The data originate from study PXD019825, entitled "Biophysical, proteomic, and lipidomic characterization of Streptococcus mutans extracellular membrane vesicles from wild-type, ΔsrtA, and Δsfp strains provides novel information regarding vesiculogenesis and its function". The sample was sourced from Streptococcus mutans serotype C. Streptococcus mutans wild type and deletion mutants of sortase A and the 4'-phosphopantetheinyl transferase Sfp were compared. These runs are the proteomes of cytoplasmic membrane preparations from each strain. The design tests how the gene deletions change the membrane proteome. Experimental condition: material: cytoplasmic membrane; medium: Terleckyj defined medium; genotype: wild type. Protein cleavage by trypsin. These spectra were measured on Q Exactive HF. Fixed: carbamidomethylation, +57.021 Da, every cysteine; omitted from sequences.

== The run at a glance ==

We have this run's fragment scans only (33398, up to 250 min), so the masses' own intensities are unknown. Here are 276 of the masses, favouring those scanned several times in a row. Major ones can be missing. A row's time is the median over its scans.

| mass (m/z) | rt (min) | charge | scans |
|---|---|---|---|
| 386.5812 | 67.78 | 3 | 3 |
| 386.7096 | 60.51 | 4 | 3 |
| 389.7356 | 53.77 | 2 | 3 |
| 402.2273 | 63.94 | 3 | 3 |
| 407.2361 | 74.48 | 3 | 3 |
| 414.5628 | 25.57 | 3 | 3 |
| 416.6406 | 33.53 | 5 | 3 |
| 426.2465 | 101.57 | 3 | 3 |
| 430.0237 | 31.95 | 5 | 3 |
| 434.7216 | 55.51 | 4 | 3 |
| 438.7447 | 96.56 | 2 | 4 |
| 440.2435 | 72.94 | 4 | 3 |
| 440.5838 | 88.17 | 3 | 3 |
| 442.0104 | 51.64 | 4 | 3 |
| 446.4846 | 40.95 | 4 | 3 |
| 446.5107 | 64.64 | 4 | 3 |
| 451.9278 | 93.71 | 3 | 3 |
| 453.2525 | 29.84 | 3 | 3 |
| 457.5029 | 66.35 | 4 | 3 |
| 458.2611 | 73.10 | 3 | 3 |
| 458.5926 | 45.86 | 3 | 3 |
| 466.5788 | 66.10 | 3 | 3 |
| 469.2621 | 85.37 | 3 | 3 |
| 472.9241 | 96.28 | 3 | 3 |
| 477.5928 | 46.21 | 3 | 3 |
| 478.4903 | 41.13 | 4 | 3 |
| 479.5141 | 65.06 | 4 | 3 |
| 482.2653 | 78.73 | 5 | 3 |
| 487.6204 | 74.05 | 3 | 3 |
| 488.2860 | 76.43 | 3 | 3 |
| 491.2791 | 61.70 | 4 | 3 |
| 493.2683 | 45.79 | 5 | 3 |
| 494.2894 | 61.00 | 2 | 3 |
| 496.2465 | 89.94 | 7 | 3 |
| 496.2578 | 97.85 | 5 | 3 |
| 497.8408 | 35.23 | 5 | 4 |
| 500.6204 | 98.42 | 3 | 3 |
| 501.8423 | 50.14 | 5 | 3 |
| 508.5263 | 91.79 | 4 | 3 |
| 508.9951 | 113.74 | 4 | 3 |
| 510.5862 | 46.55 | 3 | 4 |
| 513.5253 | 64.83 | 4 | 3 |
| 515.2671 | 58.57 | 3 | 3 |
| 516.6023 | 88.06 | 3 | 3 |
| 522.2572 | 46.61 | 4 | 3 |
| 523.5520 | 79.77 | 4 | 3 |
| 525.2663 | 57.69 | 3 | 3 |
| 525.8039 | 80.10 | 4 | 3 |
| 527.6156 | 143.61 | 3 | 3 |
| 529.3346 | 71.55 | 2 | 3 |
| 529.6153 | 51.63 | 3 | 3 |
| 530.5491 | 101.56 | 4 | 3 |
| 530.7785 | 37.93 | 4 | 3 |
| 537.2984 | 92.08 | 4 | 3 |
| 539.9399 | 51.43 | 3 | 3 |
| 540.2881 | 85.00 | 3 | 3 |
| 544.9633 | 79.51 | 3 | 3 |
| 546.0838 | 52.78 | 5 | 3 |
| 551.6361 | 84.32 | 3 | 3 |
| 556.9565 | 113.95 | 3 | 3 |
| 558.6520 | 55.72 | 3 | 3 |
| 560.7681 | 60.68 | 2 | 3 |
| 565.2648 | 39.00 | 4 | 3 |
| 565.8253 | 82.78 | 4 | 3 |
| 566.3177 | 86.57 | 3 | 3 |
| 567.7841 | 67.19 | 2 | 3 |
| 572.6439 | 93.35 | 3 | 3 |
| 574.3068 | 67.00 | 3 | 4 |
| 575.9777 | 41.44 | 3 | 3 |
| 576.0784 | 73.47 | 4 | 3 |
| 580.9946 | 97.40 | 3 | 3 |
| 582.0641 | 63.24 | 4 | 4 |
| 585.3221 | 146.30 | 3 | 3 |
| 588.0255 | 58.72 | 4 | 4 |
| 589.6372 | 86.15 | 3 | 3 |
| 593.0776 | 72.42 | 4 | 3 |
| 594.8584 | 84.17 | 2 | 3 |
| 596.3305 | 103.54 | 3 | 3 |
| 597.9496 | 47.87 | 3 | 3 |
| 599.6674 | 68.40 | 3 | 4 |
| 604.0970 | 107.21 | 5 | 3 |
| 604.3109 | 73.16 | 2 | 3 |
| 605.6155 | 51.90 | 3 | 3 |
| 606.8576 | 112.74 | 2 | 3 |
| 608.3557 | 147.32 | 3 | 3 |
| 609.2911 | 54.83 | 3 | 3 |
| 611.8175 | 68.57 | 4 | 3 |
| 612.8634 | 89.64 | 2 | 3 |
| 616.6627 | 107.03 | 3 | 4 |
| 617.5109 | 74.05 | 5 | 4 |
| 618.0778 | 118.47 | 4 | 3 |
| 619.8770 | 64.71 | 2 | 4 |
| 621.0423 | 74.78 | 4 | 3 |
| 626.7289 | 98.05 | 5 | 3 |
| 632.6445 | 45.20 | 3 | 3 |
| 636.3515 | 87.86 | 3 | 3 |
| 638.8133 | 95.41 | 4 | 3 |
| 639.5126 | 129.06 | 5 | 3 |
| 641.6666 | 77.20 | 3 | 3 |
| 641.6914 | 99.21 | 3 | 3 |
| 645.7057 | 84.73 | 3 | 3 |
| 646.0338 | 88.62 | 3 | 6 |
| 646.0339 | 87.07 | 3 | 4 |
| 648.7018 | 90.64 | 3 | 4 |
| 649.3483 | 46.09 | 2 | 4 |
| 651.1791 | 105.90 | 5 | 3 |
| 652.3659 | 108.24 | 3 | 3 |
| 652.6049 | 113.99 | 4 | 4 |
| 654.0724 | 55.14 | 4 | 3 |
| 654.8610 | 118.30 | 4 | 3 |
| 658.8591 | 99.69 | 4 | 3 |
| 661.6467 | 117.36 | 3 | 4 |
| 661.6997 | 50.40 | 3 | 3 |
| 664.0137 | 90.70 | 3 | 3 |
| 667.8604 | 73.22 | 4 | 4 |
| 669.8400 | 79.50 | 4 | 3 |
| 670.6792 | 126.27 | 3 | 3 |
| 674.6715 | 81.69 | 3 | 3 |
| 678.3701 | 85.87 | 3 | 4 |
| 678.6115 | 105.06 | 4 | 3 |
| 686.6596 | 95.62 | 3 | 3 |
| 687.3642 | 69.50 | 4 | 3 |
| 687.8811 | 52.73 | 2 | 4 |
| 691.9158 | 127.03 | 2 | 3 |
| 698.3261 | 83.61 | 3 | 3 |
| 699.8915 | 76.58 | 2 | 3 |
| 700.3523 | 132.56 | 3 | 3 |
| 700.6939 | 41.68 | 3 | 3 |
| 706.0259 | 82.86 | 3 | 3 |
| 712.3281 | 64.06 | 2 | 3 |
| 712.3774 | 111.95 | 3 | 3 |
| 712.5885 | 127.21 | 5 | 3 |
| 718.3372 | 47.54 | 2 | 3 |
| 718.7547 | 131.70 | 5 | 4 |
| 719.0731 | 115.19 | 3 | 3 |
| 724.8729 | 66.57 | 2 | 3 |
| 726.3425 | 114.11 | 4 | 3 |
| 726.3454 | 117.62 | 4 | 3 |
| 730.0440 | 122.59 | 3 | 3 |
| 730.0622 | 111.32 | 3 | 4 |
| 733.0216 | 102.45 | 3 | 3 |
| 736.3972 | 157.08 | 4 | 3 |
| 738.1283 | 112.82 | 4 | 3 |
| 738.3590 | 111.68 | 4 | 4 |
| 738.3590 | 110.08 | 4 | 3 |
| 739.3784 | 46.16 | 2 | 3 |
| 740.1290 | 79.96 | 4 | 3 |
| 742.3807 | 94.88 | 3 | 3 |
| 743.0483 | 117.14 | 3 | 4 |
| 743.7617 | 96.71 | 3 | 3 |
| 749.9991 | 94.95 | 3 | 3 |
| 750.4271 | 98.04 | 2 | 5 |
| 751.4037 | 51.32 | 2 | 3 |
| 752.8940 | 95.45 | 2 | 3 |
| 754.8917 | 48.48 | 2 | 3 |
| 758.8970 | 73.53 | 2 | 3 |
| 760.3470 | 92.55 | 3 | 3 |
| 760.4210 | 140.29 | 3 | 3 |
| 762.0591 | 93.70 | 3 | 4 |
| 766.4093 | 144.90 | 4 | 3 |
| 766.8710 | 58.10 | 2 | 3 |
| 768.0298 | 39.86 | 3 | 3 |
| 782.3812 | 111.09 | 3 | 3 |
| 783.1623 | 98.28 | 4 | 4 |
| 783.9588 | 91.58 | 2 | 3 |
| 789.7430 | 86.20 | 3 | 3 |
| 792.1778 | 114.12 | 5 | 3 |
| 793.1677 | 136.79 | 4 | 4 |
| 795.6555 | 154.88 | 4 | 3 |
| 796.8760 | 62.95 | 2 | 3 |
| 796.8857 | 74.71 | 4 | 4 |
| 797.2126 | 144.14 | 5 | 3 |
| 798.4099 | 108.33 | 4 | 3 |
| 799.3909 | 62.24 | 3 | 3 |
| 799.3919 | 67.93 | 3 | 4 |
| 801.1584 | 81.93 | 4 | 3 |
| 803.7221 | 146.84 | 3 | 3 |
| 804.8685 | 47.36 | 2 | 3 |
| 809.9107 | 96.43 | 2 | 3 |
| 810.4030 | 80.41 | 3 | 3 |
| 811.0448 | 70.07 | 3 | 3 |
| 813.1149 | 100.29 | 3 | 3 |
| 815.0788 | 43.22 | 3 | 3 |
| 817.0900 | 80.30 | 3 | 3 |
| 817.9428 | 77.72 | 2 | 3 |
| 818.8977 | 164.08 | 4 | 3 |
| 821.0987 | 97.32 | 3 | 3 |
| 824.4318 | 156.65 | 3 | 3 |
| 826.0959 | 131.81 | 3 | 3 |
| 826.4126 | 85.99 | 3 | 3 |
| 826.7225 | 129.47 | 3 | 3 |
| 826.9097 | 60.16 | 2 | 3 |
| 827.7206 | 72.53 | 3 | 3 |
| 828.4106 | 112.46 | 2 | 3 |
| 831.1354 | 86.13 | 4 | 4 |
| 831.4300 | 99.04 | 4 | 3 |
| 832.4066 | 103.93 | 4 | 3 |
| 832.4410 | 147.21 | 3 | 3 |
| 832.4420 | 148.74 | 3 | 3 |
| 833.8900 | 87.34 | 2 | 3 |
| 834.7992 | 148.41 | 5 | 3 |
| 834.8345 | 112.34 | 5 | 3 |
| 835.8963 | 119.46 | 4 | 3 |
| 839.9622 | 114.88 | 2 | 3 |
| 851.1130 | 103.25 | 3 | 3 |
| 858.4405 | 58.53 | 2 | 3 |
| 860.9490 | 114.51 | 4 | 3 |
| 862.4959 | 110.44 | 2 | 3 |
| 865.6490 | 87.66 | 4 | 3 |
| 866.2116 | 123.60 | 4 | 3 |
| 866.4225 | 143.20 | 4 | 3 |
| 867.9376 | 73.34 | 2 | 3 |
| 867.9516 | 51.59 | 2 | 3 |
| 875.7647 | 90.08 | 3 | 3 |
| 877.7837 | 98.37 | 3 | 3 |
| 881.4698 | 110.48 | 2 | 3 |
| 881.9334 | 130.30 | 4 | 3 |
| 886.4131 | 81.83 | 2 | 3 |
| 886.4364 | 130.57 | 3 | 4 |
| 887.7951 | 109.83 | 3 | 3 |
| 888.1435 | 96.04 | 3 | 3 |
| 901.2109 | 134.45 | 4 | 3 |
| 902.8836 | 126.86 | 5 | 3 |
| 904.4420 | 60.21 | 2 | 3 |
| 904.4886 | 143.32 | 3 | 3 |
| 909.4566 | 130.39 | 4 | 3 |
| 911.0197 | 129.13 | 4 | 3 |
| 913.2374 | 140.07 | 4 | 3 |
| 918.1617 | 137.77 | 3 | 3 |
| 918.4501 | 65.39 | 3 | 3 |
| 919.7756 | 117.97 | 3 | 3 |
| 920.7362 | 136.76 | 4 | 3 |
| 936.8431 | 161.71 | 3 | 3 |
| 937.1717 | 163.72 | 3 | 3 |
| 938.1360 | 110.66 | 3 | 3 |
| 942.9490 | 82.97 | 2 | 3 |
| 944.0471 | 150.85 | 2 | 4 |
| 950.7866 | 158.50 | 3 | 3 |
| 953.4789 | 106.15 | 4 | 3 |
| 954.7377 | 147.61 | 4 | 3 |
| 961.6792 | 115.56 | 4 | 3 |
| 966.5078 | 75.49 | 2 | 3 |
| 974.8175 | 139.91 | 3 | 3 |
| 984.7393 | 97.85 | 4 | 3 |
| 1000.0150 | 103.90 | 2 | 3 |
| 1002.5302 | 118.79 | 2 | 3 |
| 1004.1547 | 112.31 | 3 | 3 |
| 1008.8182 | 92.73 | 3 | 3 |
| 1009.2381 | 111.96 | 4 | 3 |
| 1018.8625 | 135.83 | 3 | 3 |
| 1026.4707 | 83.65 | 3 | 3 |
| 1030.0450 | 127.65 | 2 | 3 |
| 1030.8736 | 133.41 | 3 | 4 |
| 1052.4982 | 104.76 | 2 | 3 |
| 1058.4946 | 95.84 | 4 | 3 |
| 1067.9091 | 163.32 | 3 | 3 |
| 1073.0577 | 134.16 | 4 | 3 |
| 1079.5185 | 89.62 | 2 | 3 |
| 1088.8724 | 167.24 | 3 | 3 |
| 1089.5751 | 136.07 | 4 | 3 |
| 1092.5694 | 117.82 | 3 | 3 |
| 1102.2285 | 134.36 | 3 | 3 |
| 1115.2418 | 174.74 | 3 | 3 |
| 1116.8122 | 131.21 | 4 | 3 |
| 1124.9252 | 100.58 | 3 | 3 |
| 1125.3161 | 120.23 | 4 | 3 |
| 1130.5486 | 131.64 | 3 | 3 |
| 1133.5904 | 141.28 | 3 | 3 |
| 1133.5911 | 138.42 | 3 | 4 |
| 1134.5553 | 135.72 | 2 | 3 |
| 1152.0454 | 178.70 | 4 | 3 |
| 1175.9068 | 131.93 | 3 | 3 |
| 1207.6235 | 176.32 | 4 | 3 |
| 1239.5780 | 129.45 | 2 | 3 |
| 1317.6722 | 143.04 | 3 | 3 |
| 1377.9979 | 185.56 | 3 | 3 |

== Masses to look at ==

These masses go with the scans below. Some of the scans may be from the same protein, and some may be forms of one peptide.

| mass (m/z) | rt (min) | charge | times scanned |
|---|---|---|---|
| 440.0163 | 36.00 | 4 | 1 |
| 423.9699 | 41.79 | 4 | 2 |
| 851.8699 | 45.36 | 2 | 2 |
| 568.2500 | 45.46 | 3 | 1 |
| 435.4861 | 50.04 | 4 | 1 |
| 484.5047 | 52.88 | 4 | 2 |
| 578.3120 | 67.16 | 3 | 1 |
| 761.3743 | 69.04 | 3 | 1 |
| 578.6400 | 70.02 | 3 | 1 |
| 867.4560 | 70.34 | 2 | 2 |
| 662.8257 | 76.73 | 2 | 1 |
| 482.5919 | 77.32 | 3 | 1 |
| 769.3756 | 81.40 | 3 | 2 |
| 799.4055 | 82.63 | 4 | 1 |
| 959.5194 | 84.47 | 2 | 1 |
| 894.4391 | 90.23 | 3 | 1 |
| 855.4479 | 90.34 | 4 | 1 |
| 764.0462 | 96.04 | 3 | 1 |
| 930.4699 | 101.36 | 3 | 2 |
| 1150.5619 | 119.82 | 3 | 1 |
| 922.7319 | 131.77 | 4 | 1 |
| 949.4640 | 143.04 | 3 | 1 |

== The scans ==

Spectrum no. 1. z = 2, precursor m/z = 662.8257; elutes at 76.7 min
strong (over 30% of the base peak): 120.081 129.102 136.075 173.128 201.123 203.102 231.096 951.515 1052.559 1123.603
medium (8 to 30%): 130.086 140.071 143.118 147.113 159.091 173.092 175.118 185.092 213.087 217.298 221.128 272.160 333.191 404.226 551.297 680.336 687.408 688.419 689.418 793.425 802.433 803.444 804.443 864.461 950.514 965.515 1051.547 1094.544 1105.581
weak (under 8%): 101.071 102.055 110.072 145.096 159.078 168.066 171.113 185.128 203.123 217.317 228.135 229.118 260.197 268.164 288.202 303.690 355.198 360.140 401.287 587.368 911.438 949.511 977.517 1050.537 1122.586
Matched peaks:
m/z 147.11: y1
m/z 333.19: y2
m/z 404.23: y3
m/z 551.30: y4
m/z 680.34: y5
m/z 793.43: y6
m/z 864.46: y7
m/z 965.52: y8
m/z 1094.54: y9
m/z 231.10: b2
m/z 360.14: b3
m/z 129.10: y1-H2O
m/z 130.09: y1-NH3
m/z 213.09: b2-H2O
m/z 203.10: a2
m/z 102.06: E immonium
m/z 120.08: F immonium
m/z 159.09: W immonium
Best candidate: TEETALEFAWK (firm)

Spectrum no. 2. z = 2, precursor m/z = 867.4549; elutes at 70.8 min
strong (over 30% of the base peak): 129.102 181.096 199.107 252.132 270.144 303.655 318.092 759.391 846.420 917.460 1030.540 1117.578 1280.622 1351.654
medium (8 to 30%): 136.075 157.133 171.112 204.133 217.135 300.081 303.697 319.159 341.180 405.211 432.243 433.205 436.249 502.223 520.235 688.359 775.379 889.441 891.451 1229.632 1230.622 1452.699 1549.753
Matched peaks:
m/z 204.13: y2
m/z 319.16: y3
m/z 432.24: y4
m/z 688.36: y6
m/z 759.39: y7
m/z 846.42: y8
m/z 917.46: y9
m/z 1030.54: y10
m/z 1117.58: y11
m/z 129.10: y1-H2O
m/z 436.25: b5-H2O
m/z 157.13: a2
m/z 171.11: internal PT-CO
m/z 181.10: internal PT-H2O
m/z 199.11: internal PT
m/z 252.13: internal PTA-H2O
m/z 270.14: internal PTA
m/z 433.21: internal PTAY
m/z 520.24: internal PTAYS
m/z 136.08: Y immonium
Best candidate: ALPTAYSIASAQQLN[+0.9840]GK (firm)

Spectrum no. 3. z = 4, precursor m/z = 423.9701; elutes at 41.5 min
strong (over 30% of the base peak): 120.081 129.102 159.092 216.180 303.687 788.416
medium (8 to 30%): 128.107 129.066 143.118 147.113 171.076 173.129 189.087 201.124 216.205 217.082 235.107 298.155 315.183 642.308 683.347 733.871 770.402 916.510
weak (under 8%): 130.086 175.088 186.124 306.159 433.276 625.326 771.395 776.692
Matched peaks:
m/z 147.11: y1
m/z 433.28: y4
m/z 788.42: y7
m/z 916.51: y8
m/z 625.33: y10++
m/z 129.07: b2
m/z 129.10: y1-H2O
m/z 130.09: y1-NH3
m/z 770.40: y7-H2O
m/z 771.40: y7-NH3
m/z 173.13: internal VT-CO
m/z 186.12: internal GK
m/z 189.09: internal TD-CO
m/z 201.12: internal VT
m/z 217.08: internal TD
m/z 315.18: internal WK
m/z 642.31: internal PEETGK
m/z 120.08: F immonium
m/z 159.09: W immonium
Best candidate: GAVTDFWKPEETGKK (good)

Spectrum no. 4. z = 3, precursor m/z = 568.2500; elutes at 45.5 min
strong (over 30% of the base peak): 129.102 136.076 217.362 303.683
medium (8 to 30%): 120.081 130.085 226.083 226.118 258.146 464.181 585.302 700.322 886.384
Matched peaks:
m/z 585.30: y4
m/z 700.32: y5
m/z 886.38: y7
m/z 464.18: b4
m/z 129.10: y1-H2O
m/z 130.09: y1-NH3
m/z 258.15: y2-NH3
m/z 226.12: internal PQ
m/z 120.08: F immonium
m/z 136.08: Y immonium
Best candidate: YGENPQQDADFYQK (good)

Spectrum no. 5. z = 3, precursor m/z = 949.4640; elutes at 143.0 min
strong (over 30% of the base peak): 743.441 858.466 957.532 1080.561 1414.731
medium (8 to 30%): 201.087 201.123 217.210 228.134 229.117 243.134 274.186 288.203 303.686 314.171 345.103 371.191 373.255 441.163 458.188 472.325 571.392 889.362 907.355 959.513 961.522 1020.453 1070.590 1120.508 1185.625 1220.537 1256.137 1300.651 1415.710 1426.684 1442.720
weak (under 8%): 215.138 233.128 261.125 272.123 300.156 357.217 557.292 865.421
Matched peaks:
m/z 274.19: y2
m/z 373.26: y3
m/z 472.33: y4
m/z 571.39: y5
m/z 743.44: y7
m/z 858.47: y8
m/z 957.53: y9
m/z 1185.63: y11
m/z 1300.65: y12
m/z 1414.73: y13
m/z 907.36: b8
m/z 1020.45: b9
m/z 1220.54: b11
m/z 961.52: y18-H2O++
m/z 889.36: b8-H2O
m/z 201.09: internal EA
m/z 201.12: internal DI-CO
m/z 215.14: internal IE-CO
m/z 228.13: internal LN
m/z 229.12: internal DI
m/z 243.13: internal IE
m/z 272.12: internal VDG
m/z 300.16: internal EAV
m/z 314.17: internal EAI
m/z 345.10: internal NDD
m/z 371.19: internal GDVV
m/z 458.19: internal LNDD
Best candidate: VFN[+0.9840]SEEEAIEAVLNDDIVDGDVVVVR (good)

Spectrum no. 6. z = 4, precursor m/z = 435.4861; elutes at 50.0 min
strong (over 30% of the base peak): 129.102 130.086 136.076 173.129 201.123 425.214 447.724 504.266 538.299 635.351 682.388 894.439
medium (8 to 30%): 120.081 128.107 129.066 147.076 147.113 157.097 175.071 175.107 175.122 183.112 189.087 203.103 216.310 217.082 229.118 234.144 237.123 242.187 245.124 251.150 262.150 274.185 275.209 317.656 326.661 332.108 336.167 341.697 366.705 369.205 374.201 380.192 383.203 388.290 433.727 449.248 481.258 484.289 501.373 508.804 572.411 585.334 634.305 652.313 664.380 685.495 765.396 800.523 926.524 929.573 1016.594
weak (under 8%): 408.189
Matched peaks:
m/z 262.15: y2
m/z 425.21: y3
m/z 538.30: y4
m/z 635.35: y5
m/z 366.71: y6++
m/z 652.31: b5
m/z 326.66: b5++
m/z 765.40: b6
m/z 383.20: b6++
m/z 894.44: b7
m/z 447.72: b7++
m/z 504.27: b8++
m/z 245.12: y2-NH3
m/z 408.19: y3-NH3
m/z 203.10: b3-NH3++
m/z 634.31: b5-H2O
m/z 317.66: b5-H2O++
m/z 374.20: b6-H2O++
m/z 136.08: Y immonium
Best candidate: HRQETIELPPLYSR (firm)

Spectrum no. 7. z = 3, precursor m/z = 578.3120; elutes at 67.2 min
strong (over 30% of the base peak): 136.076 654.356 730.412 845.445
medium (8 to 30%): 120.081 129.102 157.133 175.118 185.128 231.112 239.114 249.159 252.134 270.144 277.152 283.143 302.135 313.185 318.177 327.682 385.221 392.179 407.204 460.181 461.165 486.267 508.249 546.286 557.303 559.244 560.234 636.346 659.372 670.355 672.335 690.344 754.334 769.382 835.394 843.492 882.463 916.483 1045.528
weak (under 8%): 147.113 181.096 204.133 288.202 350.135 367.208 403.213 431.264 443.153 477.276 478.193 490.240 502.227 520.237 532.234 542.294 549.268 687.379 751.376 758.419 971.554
Compared with scan 2, this peptide measures about 0.98 Da lighter. Recurring here: scan 2's y2. Shifted by that mass: that scan's y3 to 318.18, y4 to 431.26, y6 to 687.38, y7 to 758.42, y8 to 845.45.
Matched peaks:
m/z 147.11: y1
m/z 204.13: y2
m/z 318.18: y3
m/z 431.26: y4
m/z 687.38: y6
m/z 758.42: y7
m/z 845.45: y8
m/z 916.48: y9
m/z 185.13: b2
m/z 129.10: y1-H2O
m/z 542.29: y5-NH3
m/z 670.36: y6-NH3
m/z 157.13: a2
m/z 252.13: internal PTA-H2O
m/z 270.14: internal PTA
m/z 520.24: internal PTAYS
m/z 136.08: Y immonium
Best candidate: ALPTAYSIASAQQLNGK (firm)
Likely interfering peptide: QFSDVIYLDPATHTK, charge 3, m/z 578.96; its peaks: y3 385.22, b4 478.19, y4 486.27, y5 557.30, y6 654.36, b6 690.34, y7 769.38, y8 882.46, y9 1045.53

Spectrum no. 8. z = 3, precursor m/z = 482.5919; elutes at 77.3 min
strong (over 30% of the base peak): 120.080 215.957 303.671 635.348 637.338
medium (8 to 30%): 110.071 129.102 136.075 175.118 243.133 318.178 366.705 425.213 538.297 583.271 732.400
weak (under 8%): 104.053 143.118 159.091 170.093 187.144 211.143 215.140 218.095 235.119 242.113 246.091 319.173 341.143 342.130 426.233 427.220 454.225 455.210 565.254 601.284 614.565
Compared with scan 6, the neutral mass is about 293.16 Da lighter. Recurring here: scan 6's y3, y4, y5 and y6++. Moved by the same mass: that scan's b7 to 601.28 (b5 here).
Matched peaks:
m/z 175.12: y1
m/z 425.21: y3
m/z 538.30: y4
m/z 635.35: y5
m/z 318.18: y5++
m/z 732.40: y6
m/z 366.71: y6++
m/z 601.28: b5
m/z 341.14: b3-H2O
m/z 342.13: b3-NH3
m/z 454.23: b4-H2O
m/z 455.21: b4-NH3
m/z 583.27: b5-H2O
m/z 187.14: internal TI-CO
m/z 211.14: internal LP
m/z 215.14: internal TI
m/z 243.13: internal IE
m/z 136.08: Y immonium
Best candidate: QETIELPPLYSR (firm)

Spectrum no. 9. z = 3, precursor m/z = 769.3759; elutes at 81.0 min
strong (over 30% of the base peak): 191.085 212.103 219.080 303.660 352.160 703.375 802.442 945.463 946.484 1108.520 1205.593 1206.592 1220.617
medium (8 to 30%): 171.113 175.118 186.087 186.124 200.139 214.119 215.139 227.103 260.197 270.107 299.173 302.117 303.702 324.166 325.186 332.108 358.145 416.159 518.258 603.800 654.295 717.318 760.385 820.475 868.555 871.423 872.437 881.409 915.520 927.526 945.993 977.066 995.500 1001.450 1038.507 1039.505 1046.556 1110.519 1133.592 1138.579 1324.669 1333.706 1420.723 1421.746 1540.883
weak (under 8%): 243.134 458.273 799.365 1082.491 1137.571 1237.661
Matched peaks:
m/z 518.26: y5
m/z 703.38: y7
m/z 802.44: y8
m/z 915.52: y9
m/z 458.27: y9++
m/z 1046.56: y10
m/z 1133.59: y11
m/z 1220.62: y12
m/z 1333.71: y13
m/z 1420.72: y14
m/z 945.99: y18++
m/z 212.10: b3
m/z 416.16: b5
m/z 1039.51: y20-NH3++
m/z 352.16: b5-CH4SO
m/z 302.12: internal PGM[+15.9949]
m/z 358.15: internal PEM
Best candidate: GGPGM[+15.9949]PEMLSLSSMIVGKGQGEK (firm)

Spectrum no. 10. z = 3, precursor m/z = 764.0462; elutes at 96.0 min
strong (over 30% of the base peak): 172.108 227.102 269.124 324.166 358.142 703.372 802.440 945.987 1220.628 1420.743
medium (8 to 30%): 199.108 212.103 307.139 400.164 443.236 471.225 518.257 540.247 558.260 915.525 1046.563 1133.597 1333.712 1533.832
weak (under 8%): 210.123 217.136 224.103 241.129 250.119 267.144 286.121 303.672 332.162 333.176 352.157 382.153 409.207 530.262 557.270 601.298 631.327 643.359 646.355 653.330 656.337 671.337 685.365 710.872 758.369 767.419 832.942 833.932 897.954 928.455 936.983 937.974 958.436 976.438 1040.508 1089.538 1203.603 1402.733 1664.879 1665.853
Against scan 9, this peptide measures about 15.99 Da lighter. The peaks in common include that scan's y8, y9, y10, y11, y12, y13, y14 and y18++. Moved by the same mass: scan 9's b5 to 400.16.
Matched peaks:
m/z 333.18: y3
m/z 518.26: y5
m/z 646.36: y6
m/z 703.37: y7
m/z 802.44: y8
m/z 915.53: y9
m/z 1046.56: y10
m/z 1133.60: y11
m/z 1220.63: y12
m/z 1333.71: y13
m/z 1420.74: y14
m/z 710.87: y14++
m/z 1533.83: y15
m/z 767.42: y15++
m/z 1664.88: y16
m/z 832.94: y16++
m/z 945.99: y18++
m/z 212.10: b3
m/z 269.12: b4
m/z 400.16: b5
m/z 685.37: y7-H2O
m/z 1203.60: y12-NH3
m/z 1402.73: y14-H2O
m/z 936.98: y18-H2O++
m/z 382.15: b5-H2O
m/z 241.13: a4
m/z 758.37: precursor-NH3+++
m/z 199.11: internal PE-CO
m/z 227.10: internal PE
m/z 286.12: internal PGM
m/z 332.16: internal MLS
m/z 358.14: internal MPE
m/z 471.23: internal PEML
m/z 558.26: internal PEMLS
Best candidate: GGPGMPEMLSLSSMIVGKGQGEK (firm)

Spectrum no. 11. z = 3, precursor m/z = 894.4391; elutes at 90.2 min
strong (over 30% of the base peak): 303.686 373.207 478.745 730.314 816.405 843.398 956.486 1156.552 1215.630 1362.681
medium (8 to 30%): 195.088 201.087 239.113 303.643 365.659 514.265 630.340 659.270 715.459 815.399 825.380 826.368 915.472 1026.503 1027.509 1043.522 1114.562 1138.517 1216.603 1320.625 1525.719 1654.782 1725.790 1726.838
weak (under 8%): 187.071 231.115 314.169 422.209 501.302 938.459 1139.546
Matched peaks:
m/z 373.21: y3
m/z 501.30: y4
m/z 630.34: y5
m/z 816.41: y7
m/z 915.47: y8
m/z 1043.52: y9
m/z 1114.56: y10
m/z 1215.63: y11
m/z 1362.68: y12
m/z 1525.72: y13
m/z 1654.78: y14
m/z 1725.79: y15
m/z 239.11: b2
m/z 659.27: b6
m/z 730.31: b7
m/z 365.66: b7++
m/z 843.40: b8
m/z 422.21: b8++
m/z 956.49: b9
m/z 478.75: b9++
m/z 1027.51: b10
m/z 514.27: b10++
m/z 1156.55: b11
m/z 1026.50: b19++
m/z 825.38: b8-H2O
m/z 938.46: b9-H2O
m/z 815.40: a8
m/z 187.07: internal DA
m/z 201.09: internal AE
m/z 314.17: internal IAE
Best candidate: HTAAYDALIAEYFTAQVGEEKPEK (firm)

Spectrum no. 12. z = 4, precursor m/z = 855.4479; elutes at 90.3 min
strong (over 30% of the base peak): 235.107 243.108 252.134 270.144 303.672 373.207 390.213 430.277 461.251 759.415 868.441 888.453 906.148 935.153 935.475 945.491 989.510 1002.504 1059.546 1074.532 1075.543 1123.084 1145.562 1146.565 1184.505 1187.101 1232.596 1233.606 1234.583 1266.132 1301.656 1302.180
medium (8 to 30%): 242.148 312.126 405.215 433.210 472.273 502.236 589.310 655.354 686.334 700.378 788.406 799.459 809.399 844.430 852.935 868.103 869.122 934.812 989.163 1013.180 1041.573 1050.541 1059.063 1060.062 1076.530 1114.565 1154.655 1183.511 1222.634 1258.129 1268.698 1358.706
Matched peaks:
m/z 430.28: y4
m/z 788.41: y14++
m/z 852.94: y15++
m/z 945.49: y17++
m/z 1002.50: y18++
m/z 1059.06: y19++
m/z 1123.08: y20++
m/z 1187.10: y21++
m/z 1222.63: y22++
m/z 1266.13: y23++
m/z 844.43: y23+++
m/z 1301.66: y24++
m/z 868.10: y24+++
m/z 934.81: y26+++
m/z 989.16: y27+++
m/z 935.15: b26+++
m/z 1358.71: y12-NH3
m/z 1050.54: y19-NH3++
m/z 1114.57: y20-NH3++
m/z 686.33: b7-H2O
m/z 1258.13: b24-NH3++
m/z 252.13: internal PTA-H2O
m/z 270.14: internal PTA
Best candidate: ALPTAYSIASAQQLNGKELSFNNIRDADAAIR (good)
Likely interfering peptide: SFNQSAWEGLQAWGK, charge 2, m/z 854.91; its peaks: b2 235.11, y3 390.21, y8 888.45, y9 1074.53, y10 1145.56, y11 1232.60

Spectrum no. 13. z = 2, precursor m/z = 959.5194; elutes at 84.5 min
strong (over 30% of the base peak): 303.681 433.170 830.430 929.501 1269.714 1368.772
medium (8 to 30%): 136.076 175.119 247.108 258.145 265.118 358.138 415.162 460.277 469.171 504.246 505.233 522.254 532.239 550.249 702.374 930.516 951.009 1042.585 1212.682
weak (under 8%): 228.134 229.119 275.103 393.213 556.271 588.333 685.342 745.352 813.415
Matched peaks:
m/z 460.28: y4
m/z 588.33: y5
m/z 702.37: y6
m/z 830.43: y7
m/z 929.50: y8
m/z 1042.59: y9
m/z 1212.68: y11
m/z 1269.71: y12
m/z 1368.77: y13
m/z 550.25: b5
m/z 685.34: y6-NH3
m/z 813.42: y7-NH3
m/z 275.10: b2-H2O
m/z 433.17: b4-H2O
m/z 532.24: b5-H2O
m/z 745.35: b8-H2O
m/z 265.12: a2
m/z 522.25: a5
m/z 951.01: precursor-NH3++
m/z 228.13: internal VQ
m/z 258.15: internal TGV
m/z 136.08: Y immonium
Best candidate: EYTGVVGGLLVQNQDVVK (firm)

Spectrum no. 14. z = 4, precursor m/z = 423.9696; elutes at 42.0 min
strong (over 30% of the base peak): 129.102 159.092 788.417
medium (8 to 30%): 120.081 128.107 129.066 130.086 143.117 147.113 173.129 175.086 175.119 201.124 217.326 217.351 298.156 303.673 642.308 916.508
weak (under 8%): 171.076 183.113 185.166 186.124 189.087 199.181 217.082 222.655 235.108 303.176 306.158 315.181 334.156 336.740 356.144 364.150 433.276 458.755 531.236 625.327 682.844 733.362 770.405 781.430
The same precursor as scan 3. Recurring here: that scan's b2, y1, y4, y7, y8 and y10++.
Matched peaks:
m/z 147.11: y1
m/z 433.28: y4
m/z 788.42: y7
m/z 916.51: y8
m/z 458.76: y8++
m/z 625.33: y10++
m/z 682.84: y11++
m/z 733.36: y12++
m/z 129.07: b2
m/z 129.10: y1-H2O
m/z 130.09: y1-NH3
m/z 770.41: y7-H2O
m/z 173.13: internal VT-CO
m/z 183.11: internal VT-H2O
m/z 186.12: internal GK
m/z 189.09: internal TD-CO
m/z 201.12: internal VT
m/z 217.08: internal TD
m/z 306.16: internal FW-CO
m/z 315.18: internal WK
m/z 334.16: internal FW
m/z 356.14: internal PEE
m/z 364.15: internal TDF
m/z 642.31: internal PEETGK
m/z 120.08: F immonium
m/z 159.09: W immonium
Best candidate: GAVTDFWKPEETGKK (firm)

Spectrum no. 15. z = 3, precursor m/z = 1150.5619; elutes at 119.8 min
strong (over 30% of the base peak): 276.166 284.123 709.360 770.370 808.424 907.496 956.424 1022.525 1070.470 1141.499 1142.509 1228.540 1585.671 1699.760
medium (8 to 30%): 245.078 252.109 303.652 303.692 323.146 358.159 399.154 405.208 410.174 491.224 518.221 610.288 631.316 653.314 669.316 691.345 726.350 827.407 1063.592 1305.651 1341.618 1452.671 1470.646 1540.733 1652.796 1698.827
Matched peaks:
m/z 276.17: y2
m/z 405.21: y3
m/z 252.11: b2
m/z 323.15: b3
m/z 410.17: b4
m/z 610.29: b6
m/z 709.36: b7
m/z 808.42: b8
m/z 907.50: b9
m/z 1022.53: b10
m/z 1305.65: b13
m/z 653.31: b13++
m/z 770.37: b15++
m/z 691.35: b7-H2O
m/z 726.35: b14-NH3++
m/z 284.12: internal DPA
m/z 358.16: internal LDE
m/z 518.22: internal PADYA
Best candidate: NHASVTVVVDPADYAEILDELSANGETSFETR (good)

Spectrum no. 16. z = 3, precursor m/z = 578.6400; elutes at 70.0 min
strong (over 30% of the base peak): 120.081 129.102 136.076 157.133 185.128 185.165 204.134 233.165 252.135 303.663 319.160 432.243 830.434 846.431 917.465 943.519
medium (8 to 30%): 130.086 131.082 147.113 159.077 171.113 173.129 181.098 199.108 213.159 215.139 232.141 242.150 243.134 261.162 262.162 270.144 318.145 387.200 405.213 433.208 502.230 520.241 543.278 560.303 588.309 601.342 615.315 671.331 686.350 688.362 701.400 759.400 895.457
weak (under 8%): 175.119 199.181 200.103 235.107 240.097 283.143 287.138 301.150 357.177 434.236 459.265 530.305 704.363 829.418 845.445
Same neutral mass as scan 2, at another charge. Recurring here: that scan's y2, y3, y4, y6, y7, y8 and y9.
Matched peaks:
m/z 147.11: y1
m/z 204.13: y2
m/z 319.16: y3
m/z 432.24: y4
m/z 560.30: y5
m/z 688.36: y6
m/z 759.40: y7
m/z 846.43: y8
m/z 917.47: y9
m/z 185.13: b2
m/z 704.36: b7
m/z 129.10: y1-H2O
m/z 130.09: y1-NH3
m/z 301.15: y3-H2O
m/z 543.28: y5-NH3
m/z 671.33: y6-NH3
m/z 686.35: b7-H2O
m/z 157.13: a2
m/z 131.08: internal AS-CO
m/z 159.08: internal AS
m/z 171.11: internal PT-CO
m/z 181.10: internal PT-H2O
m/z 199.11: internal PT
m/z 200.10: internal AQ
m/z 235.11: internal AY
m/z 242.15: internal QL
m/z 252.14: internal PTA-H2O
m/z 270.14: internal PTA
m/z 357.18: internal QLN[+0.9840]
m/z 433.21: internal PTAY
m/z 520.24: internal PTAYS
m/z 136.08: Y immonium
Best candidate: ALPTAYSIASAQQLN[+0.9840]GK (firm)

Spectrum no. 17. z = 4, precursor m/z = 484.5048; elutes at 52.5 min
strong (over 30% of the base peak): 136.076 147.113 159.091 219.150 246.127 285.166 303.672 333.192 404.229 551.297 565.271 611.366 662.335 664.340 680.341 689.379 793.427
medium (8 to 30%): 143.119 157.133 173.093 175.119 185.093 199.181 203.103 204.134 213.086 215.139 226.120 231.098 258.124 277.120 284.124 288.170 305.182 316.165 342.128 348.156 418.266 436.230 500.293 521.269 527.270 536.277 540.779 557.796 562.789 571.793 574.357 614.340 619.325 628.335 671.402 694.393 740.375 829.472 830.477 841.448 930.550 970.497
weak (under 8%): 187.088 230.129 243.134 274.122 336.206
Compared with scan 1, this peptide measures about 610.35 Da heavier. Shared peaks include scan 1's y1, y2, y3, y4, y5 and y6. Moved by the same mass: scan 1's b2 to 841.45 (b7 here), b3 to 970.50 (b8 here).
Matched peaks:
m/z 147.11: y1
m/z 333.19: y2
m/z 404.23: y3
m/z 551.30: y4
m/z 680.34: y5
m/z 793.43: y6
m/z 285.17: b2
m/z 611.37: b5
m/z 841.45: b7
m/z 970.50: b8
m/z 536.28: b9++
m/z 571.79: b10++
m/z 628.34: b11++
m/z 316.17: y2-NH3
m/z 662.34: y5-H2O
m/z 694.39: b6-H2O
m/z 527.27: b9-H2O++
m/z 562.79: b10-H2O++
m/z 619.33: b11-H2O++
m/z 173.09: internal TA
m/z 203.10: internal TE-CO
m/z 213.09: internal TE-H2O
m/z 215.14: internal LE-CO
m/z 226.12: internal QP
m/z 230.13: internal AW-CO
m/z 231.10: internal TE
m/z 243.13: internal LE
m/z 258.12: internal AW
m/z 277.12: internal EF
m/z 348.16: internal EFA
m/z 159.09: W immonium
Best candidate: RQPTKTEETALEFAWK (firm)

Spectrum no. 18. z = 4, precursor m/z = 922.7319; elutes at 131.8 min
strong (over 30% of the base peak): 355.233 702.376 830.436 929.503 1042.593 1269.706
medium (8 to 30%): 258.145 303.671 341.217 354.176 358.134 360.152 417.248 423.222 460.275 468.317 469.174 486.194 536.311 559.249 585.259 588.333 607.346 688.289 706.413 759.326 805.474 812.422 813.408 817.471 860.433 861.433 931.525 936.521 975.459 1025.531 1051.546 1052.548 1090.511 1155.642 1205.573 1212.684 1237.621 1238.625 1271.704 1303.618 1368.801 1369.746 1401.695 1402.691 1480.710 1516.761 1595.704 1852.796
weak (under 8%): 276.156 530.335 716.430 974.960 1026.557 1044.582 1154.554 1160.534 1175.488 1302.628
Relative to scan 13, this peptide measures about 1769.87 Da heavier. Shared peaks include scan 13's y4, y5, y6, y7, y8, y9, y11 and y12.
Matched peaks:
m/z 460.28: y4
m/z 588.33: y5
m/z 702.38: y6
m/z 830.44: y7
m/z 929.50: y8
m/z 1042.59: y9
m/z 1212.68: y11
m/z 1269.71: y12
m/z 355.23: b3
m/z 468.32: b4
m/z 1026.56: b9
m/z 1238.63: b23++
m/z 812.42: y7-H2O
m/z 813.41: y7-NH3
m/z 258.15: internal EK
m/z 341.22: internal LVQ
m/z 358.13: internal NQD
m/z 360.15: internal PFD
m/z 486.19: internal QNQD
m/z 559.25: internal PFDAQ
m/z 688.29: internal PFDAQE
Best candidate: ILQLPFDAQEASEAEKEYTGVVGGLLVQNQDVVK (good)

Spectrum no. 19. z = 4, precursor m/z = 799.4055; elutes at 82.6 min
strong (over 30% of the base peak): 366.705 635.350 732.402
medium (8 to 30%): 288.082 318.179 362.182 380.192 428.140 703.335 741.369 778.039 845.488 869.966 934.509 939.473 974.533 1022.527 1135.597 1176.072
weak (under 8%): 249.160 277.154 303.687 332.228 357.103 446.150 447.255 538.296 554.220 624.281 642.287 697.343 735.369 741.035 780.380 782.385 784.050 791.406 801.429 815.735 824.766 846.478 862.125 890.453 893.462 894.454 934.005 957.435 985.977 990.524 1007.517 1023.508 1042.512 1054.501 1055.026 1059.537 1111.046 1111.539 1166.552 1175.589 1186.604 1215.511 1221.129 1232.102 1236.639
Against scan 6, this peptide measures about 1455.68 Da heavier. The peaks in common include that scan's y4, y5 and y6++. Shifted by that mass, divided by the ion's charge: that scan's b5++ to 1054.50 (b17++ here), b6++ to 1111.05 (b18++ here), b8++ to 1232.10 (b20++ here).
Matched peaks:
m/z 538.30: y4
m/z 635.35: y5
m/z 318.18: y5++
m/z 732.40: y6
m/z 366.71: y6++
m/z 845.49: y7
m/z 974.53: y8
m/z 801.43: y13++
m/z 869.97: y14++
m/z 934.01: y15++
m/z 1022.53: y25+++
m/z 380.19: b3
m/z 642.29: b5
m/z 957.44: b8
m/z 1215.51: b10
m/z 939.47: b15++
m/z 1054.50: b17++
m/z 703.34: b17+++
m/z 1111.05: b18++
m/z 741.04: b18+++
m/z 784.05: b19+++
m/z 1232.10: b20++
m/z 1007.52: b25+++
m/z 362.18: b3-H2O
m/z 624.28: b5-H2O
m/z 1166.55: b19-H2O++
m/z 249.16: internal LY-CO
m/z 277.15: internal LY
m/z 741.37: b18+++ M+1
m/z 934.51: y15++ M+1
m/z 1111.54: b18++ M+1
Best candidate: ELHFDISDEELKHRQETIELPPLYSR (firm)

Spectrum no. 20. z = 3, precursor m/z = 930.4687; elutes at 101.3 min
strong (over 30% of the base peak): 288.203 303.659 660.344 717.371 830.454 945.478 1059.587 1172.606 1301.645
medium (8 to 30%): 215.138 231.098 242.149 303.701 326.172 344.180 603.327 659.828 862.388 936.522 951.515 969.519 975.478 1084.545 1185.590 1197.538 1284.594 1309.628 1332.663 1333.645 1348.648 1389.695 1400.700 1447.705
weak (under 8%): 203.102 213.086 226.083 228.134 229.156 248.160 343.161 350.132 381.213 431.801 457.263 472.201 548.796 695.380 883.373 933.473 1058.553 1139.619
Matched peaks:
m/z 288.20: y2
m/z 603.33: y5
m/z 660.34: y6
m/z 717.37: y7
m/z 830.45: y8
m/z 945.48: y9
m/z 1058.55: y10
m/z 1172.61: y11
m/z 1301.65: y12
m/z 1400.70: y13
m/z 231.10: b2
m/z 344.18: b3
m/z 457.26: b4
m/z 969.52: b9
m/z 659.83: b12++
m/z 1389.70: b13
m/z 213.09: b2-H2O
m/z 326.17: b3-H2O
m/z 951.52: b9-H2O
m/z 203.10: a2
m/z 215.14: internal TI
m/z 228.13: internal NI
m/z 343.16: internal VEN
m/z 350.13: internal YAD
m/z 472.20: internal ENID
Best candidate: ETILKPDATYADAVENIDIGGPSMLR (firm)

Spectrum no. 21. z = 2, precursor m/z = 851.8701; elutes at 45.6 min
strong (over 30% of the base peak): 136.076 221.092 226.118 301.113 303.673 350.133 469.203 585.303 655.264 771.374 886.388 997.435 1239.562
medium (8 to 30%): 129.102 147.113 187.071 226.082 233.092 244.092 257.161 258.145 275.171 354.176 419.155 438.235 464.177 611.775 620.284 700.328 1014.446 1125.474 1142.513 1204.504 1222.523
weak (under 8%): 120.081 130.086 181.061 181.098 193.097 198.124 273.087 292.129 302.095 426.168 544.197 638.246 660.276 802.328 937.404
Same neutral mass as scan 4, at another charge and at about the same time. Shared peaks include scan 4's b4, y4, y5 and y7.
Matched peaks:
m/z 147.11: y1
m/z 275.17: y2
m/z 438.24: y3
m/z 585.30: y4
m/z 700.33: y5
m/z 771.37: y6
m/z 886.39: y7
m/z 1014.45: y8
m/z 1142.51: y9
m/z 1239.56: y10
m/z 620.28: y10++
m/z 221.09: b2
m/z 350.13: b3
m/z 464.18: b4
m/z 129.10: y1-H2O
m/z 130.09: y1-NH3
m/z 257.16: y2-H2O
m/z 258.15: y2-NH3
m/z 997.44: y8-NH3
m/z 1125.47: y9-NH3
m/z 1222.52: y10-NH3
m/z 611.78: y10-NH3++
m/z 544.20: b5-NH3
m/z 193.10: a2
m/z 187.07: internal GE
m/z 198.12: internal PQ-CO
m/z 226.08: internal EN-H2O
m/z 226.12: internal PQ
m/z 244.09: internal EN
m/z 292.13: internal YQ
m/z 301.11: internal GEN
m/z 354.18: internal PQQ
m/z 426.17: internal DFY
m/z 469.20: internal ENPQ
m/z 655.26: internal PQQDAD
m/z 120.08: F immonium
m/z 136.08: Y immonium
Best candidate: YGENPQQDADFYQK (firm)

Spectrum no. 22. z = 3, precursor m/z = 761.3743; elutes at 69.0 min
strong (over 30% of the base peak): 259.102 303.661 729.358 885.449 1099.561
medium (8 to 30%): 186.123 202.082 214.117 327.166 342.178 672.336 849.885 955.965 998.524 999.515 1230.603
Matched peaks:
m/z 672.34: y6
m/z 729.36: y7
m/z 885.45: y9
m/z 998.52: y10
m/z 1099.56: y11
m/z 1230.60: y12
m/z 849.89: y16++
m/z 955.97: y18++
m/z 202.08: b2
m/z 259.10: b3
m/z 214.12: internal GVG
Best candidate: SNGIIVTN[+0.9840]DHMTLGVGPGQTNR (tentative)

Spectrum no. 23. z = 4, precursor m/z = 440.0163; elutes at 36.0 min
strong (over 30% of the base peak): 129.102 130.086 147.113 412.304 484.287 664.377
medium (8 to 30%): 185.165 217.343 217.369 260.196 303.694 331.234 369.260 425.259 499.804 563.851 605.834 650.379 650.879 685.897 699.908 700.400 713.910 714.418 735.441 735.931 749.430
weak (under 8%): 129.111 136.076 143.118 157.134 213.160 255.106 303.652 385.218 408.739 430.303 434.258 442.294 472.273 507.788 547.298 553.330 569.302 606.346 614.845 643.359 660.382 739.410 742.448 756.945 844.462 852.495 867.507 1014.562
Matched peaks:
m/z 147.11: y1
m/z 260.20: y2
m/z 331.23: y3
m/z 430.30: y4
m/z 442.29: y8++
m/z 499.80: y9++
m/z 563.85: y10++
m/z 425.26: y11+++
m/z 553.33: y14+++
m/z 213.16: b2
m/z 369.26: b3
m/z 484.29: b4
m/z 614.85: b10++
m/z 664.38: b11++
m/z 713.91: b12++
m/z 749.43: b13++
m/z 129.10: y1-H2O
m/z 130.09: y1-NH3
m/z 685.90: y12-H2O++
m/z 605.83: b10-H2O++
m/z 185.17: a2
m/z 385.22: internal IRD
m/z 547.30: internal RDFK
m/z 714.42: b12++ M+1
Best candidate: VIRDFKDRPTVVALK (firm)

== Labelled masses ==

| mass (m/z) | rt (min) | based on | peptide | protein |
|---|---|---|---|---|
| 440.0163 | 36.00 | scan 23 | VIRDFKDRPTVVALK | purH |
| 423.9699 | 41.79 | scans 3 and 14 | GAVTDFWKPEETGKK | ilvD |
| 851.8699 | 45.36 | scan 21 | YGENPQQDADFYQK | purH (or a close relative) |
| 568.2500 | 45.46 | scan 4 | YGENPQQDADFYQK | purH (or a close relative) |
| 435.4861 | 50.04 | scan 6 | HRQETIELPPLYSR | ilvD |
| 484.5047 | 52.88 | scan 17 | RQPTKTEETALEFAWK | purH |
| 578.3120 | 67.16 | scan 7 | ALPTAYSIASAQQLNGK | purH |
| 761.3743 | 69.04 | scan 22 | SNGIIVTN[+0.9840]DHMTLGVGPGQTNR (only a guess) | purH, if the peptide is right |
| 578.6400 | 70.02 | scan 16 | ALPTAYSIASAQQLN[+0.9840]GK | purH |
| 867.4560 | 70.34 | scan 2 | ALPTAYSIASAQQLN[+0.9840]GK | purH |
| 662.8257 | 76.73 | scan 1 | TEETALEFAWK | purH |
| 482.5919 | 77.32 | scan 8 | QETIELPPLYSR | ilvD |
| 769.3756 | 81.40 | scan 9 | GGPGM[+15.9949]PEMLSLSSMIVGKGQGEK | ilvD |
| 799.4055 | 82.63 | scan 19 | ELHFDISDEELKHRQETIELPPLYSR | ilvD |
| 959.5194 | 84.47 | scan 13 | EYTGVVGGLLVQNQDVVK | purH |
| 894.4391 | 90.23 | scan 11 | HTAAYDALIAEYFTAQVGEEKPEK | purH |
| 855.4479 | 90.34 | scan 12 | ALPTAYSIASAQQLNGKELSFNNIRDADAAIR | purH |
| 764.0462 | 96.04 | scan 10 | GGPGMPEMLSLSSMIVGKGQGEK | ilvD |
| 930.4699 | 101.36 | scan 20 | ETILKPDATYADAVENIDIGGPSMLR | purH |
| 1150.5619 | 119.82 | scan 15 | NHASVTVVVDPADYAEILDELSANGETSFETR | purH |
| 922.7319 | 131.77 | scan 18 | ILQLPFDAQEASEAEKEYTGVVGGLLVQNQDVVK | purH |
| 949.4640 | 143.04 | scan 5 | VFN[+0.9840]SEEEAIEAVLNDDIVDGDVVVVR | ilvD |

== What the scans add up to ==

- Scans 1, 2, 4, 7, 11, 12, 13, 15, 16, 17, 18, 20, 21 and 23: 11 peptides of Bifunctional purine biosynthesis protein PurH (purH, Q8DWK8). These scans cover residues 107-132, 137-168, 178-201, 214-274, 351-384 and 396-411 of its 515 residues. 1 of the peptides could also come from a close relative. Scan 22 may belong here too.
- Scans 3, 5, 6, 8, 9, 10, 14 and 19: 6 peptides of Dihydroxy-acid dehydratase (ilvD, Q8DRT7). These scans cover residues 415-440, 446-468, 516-541 and 557-571 of its 571 residues.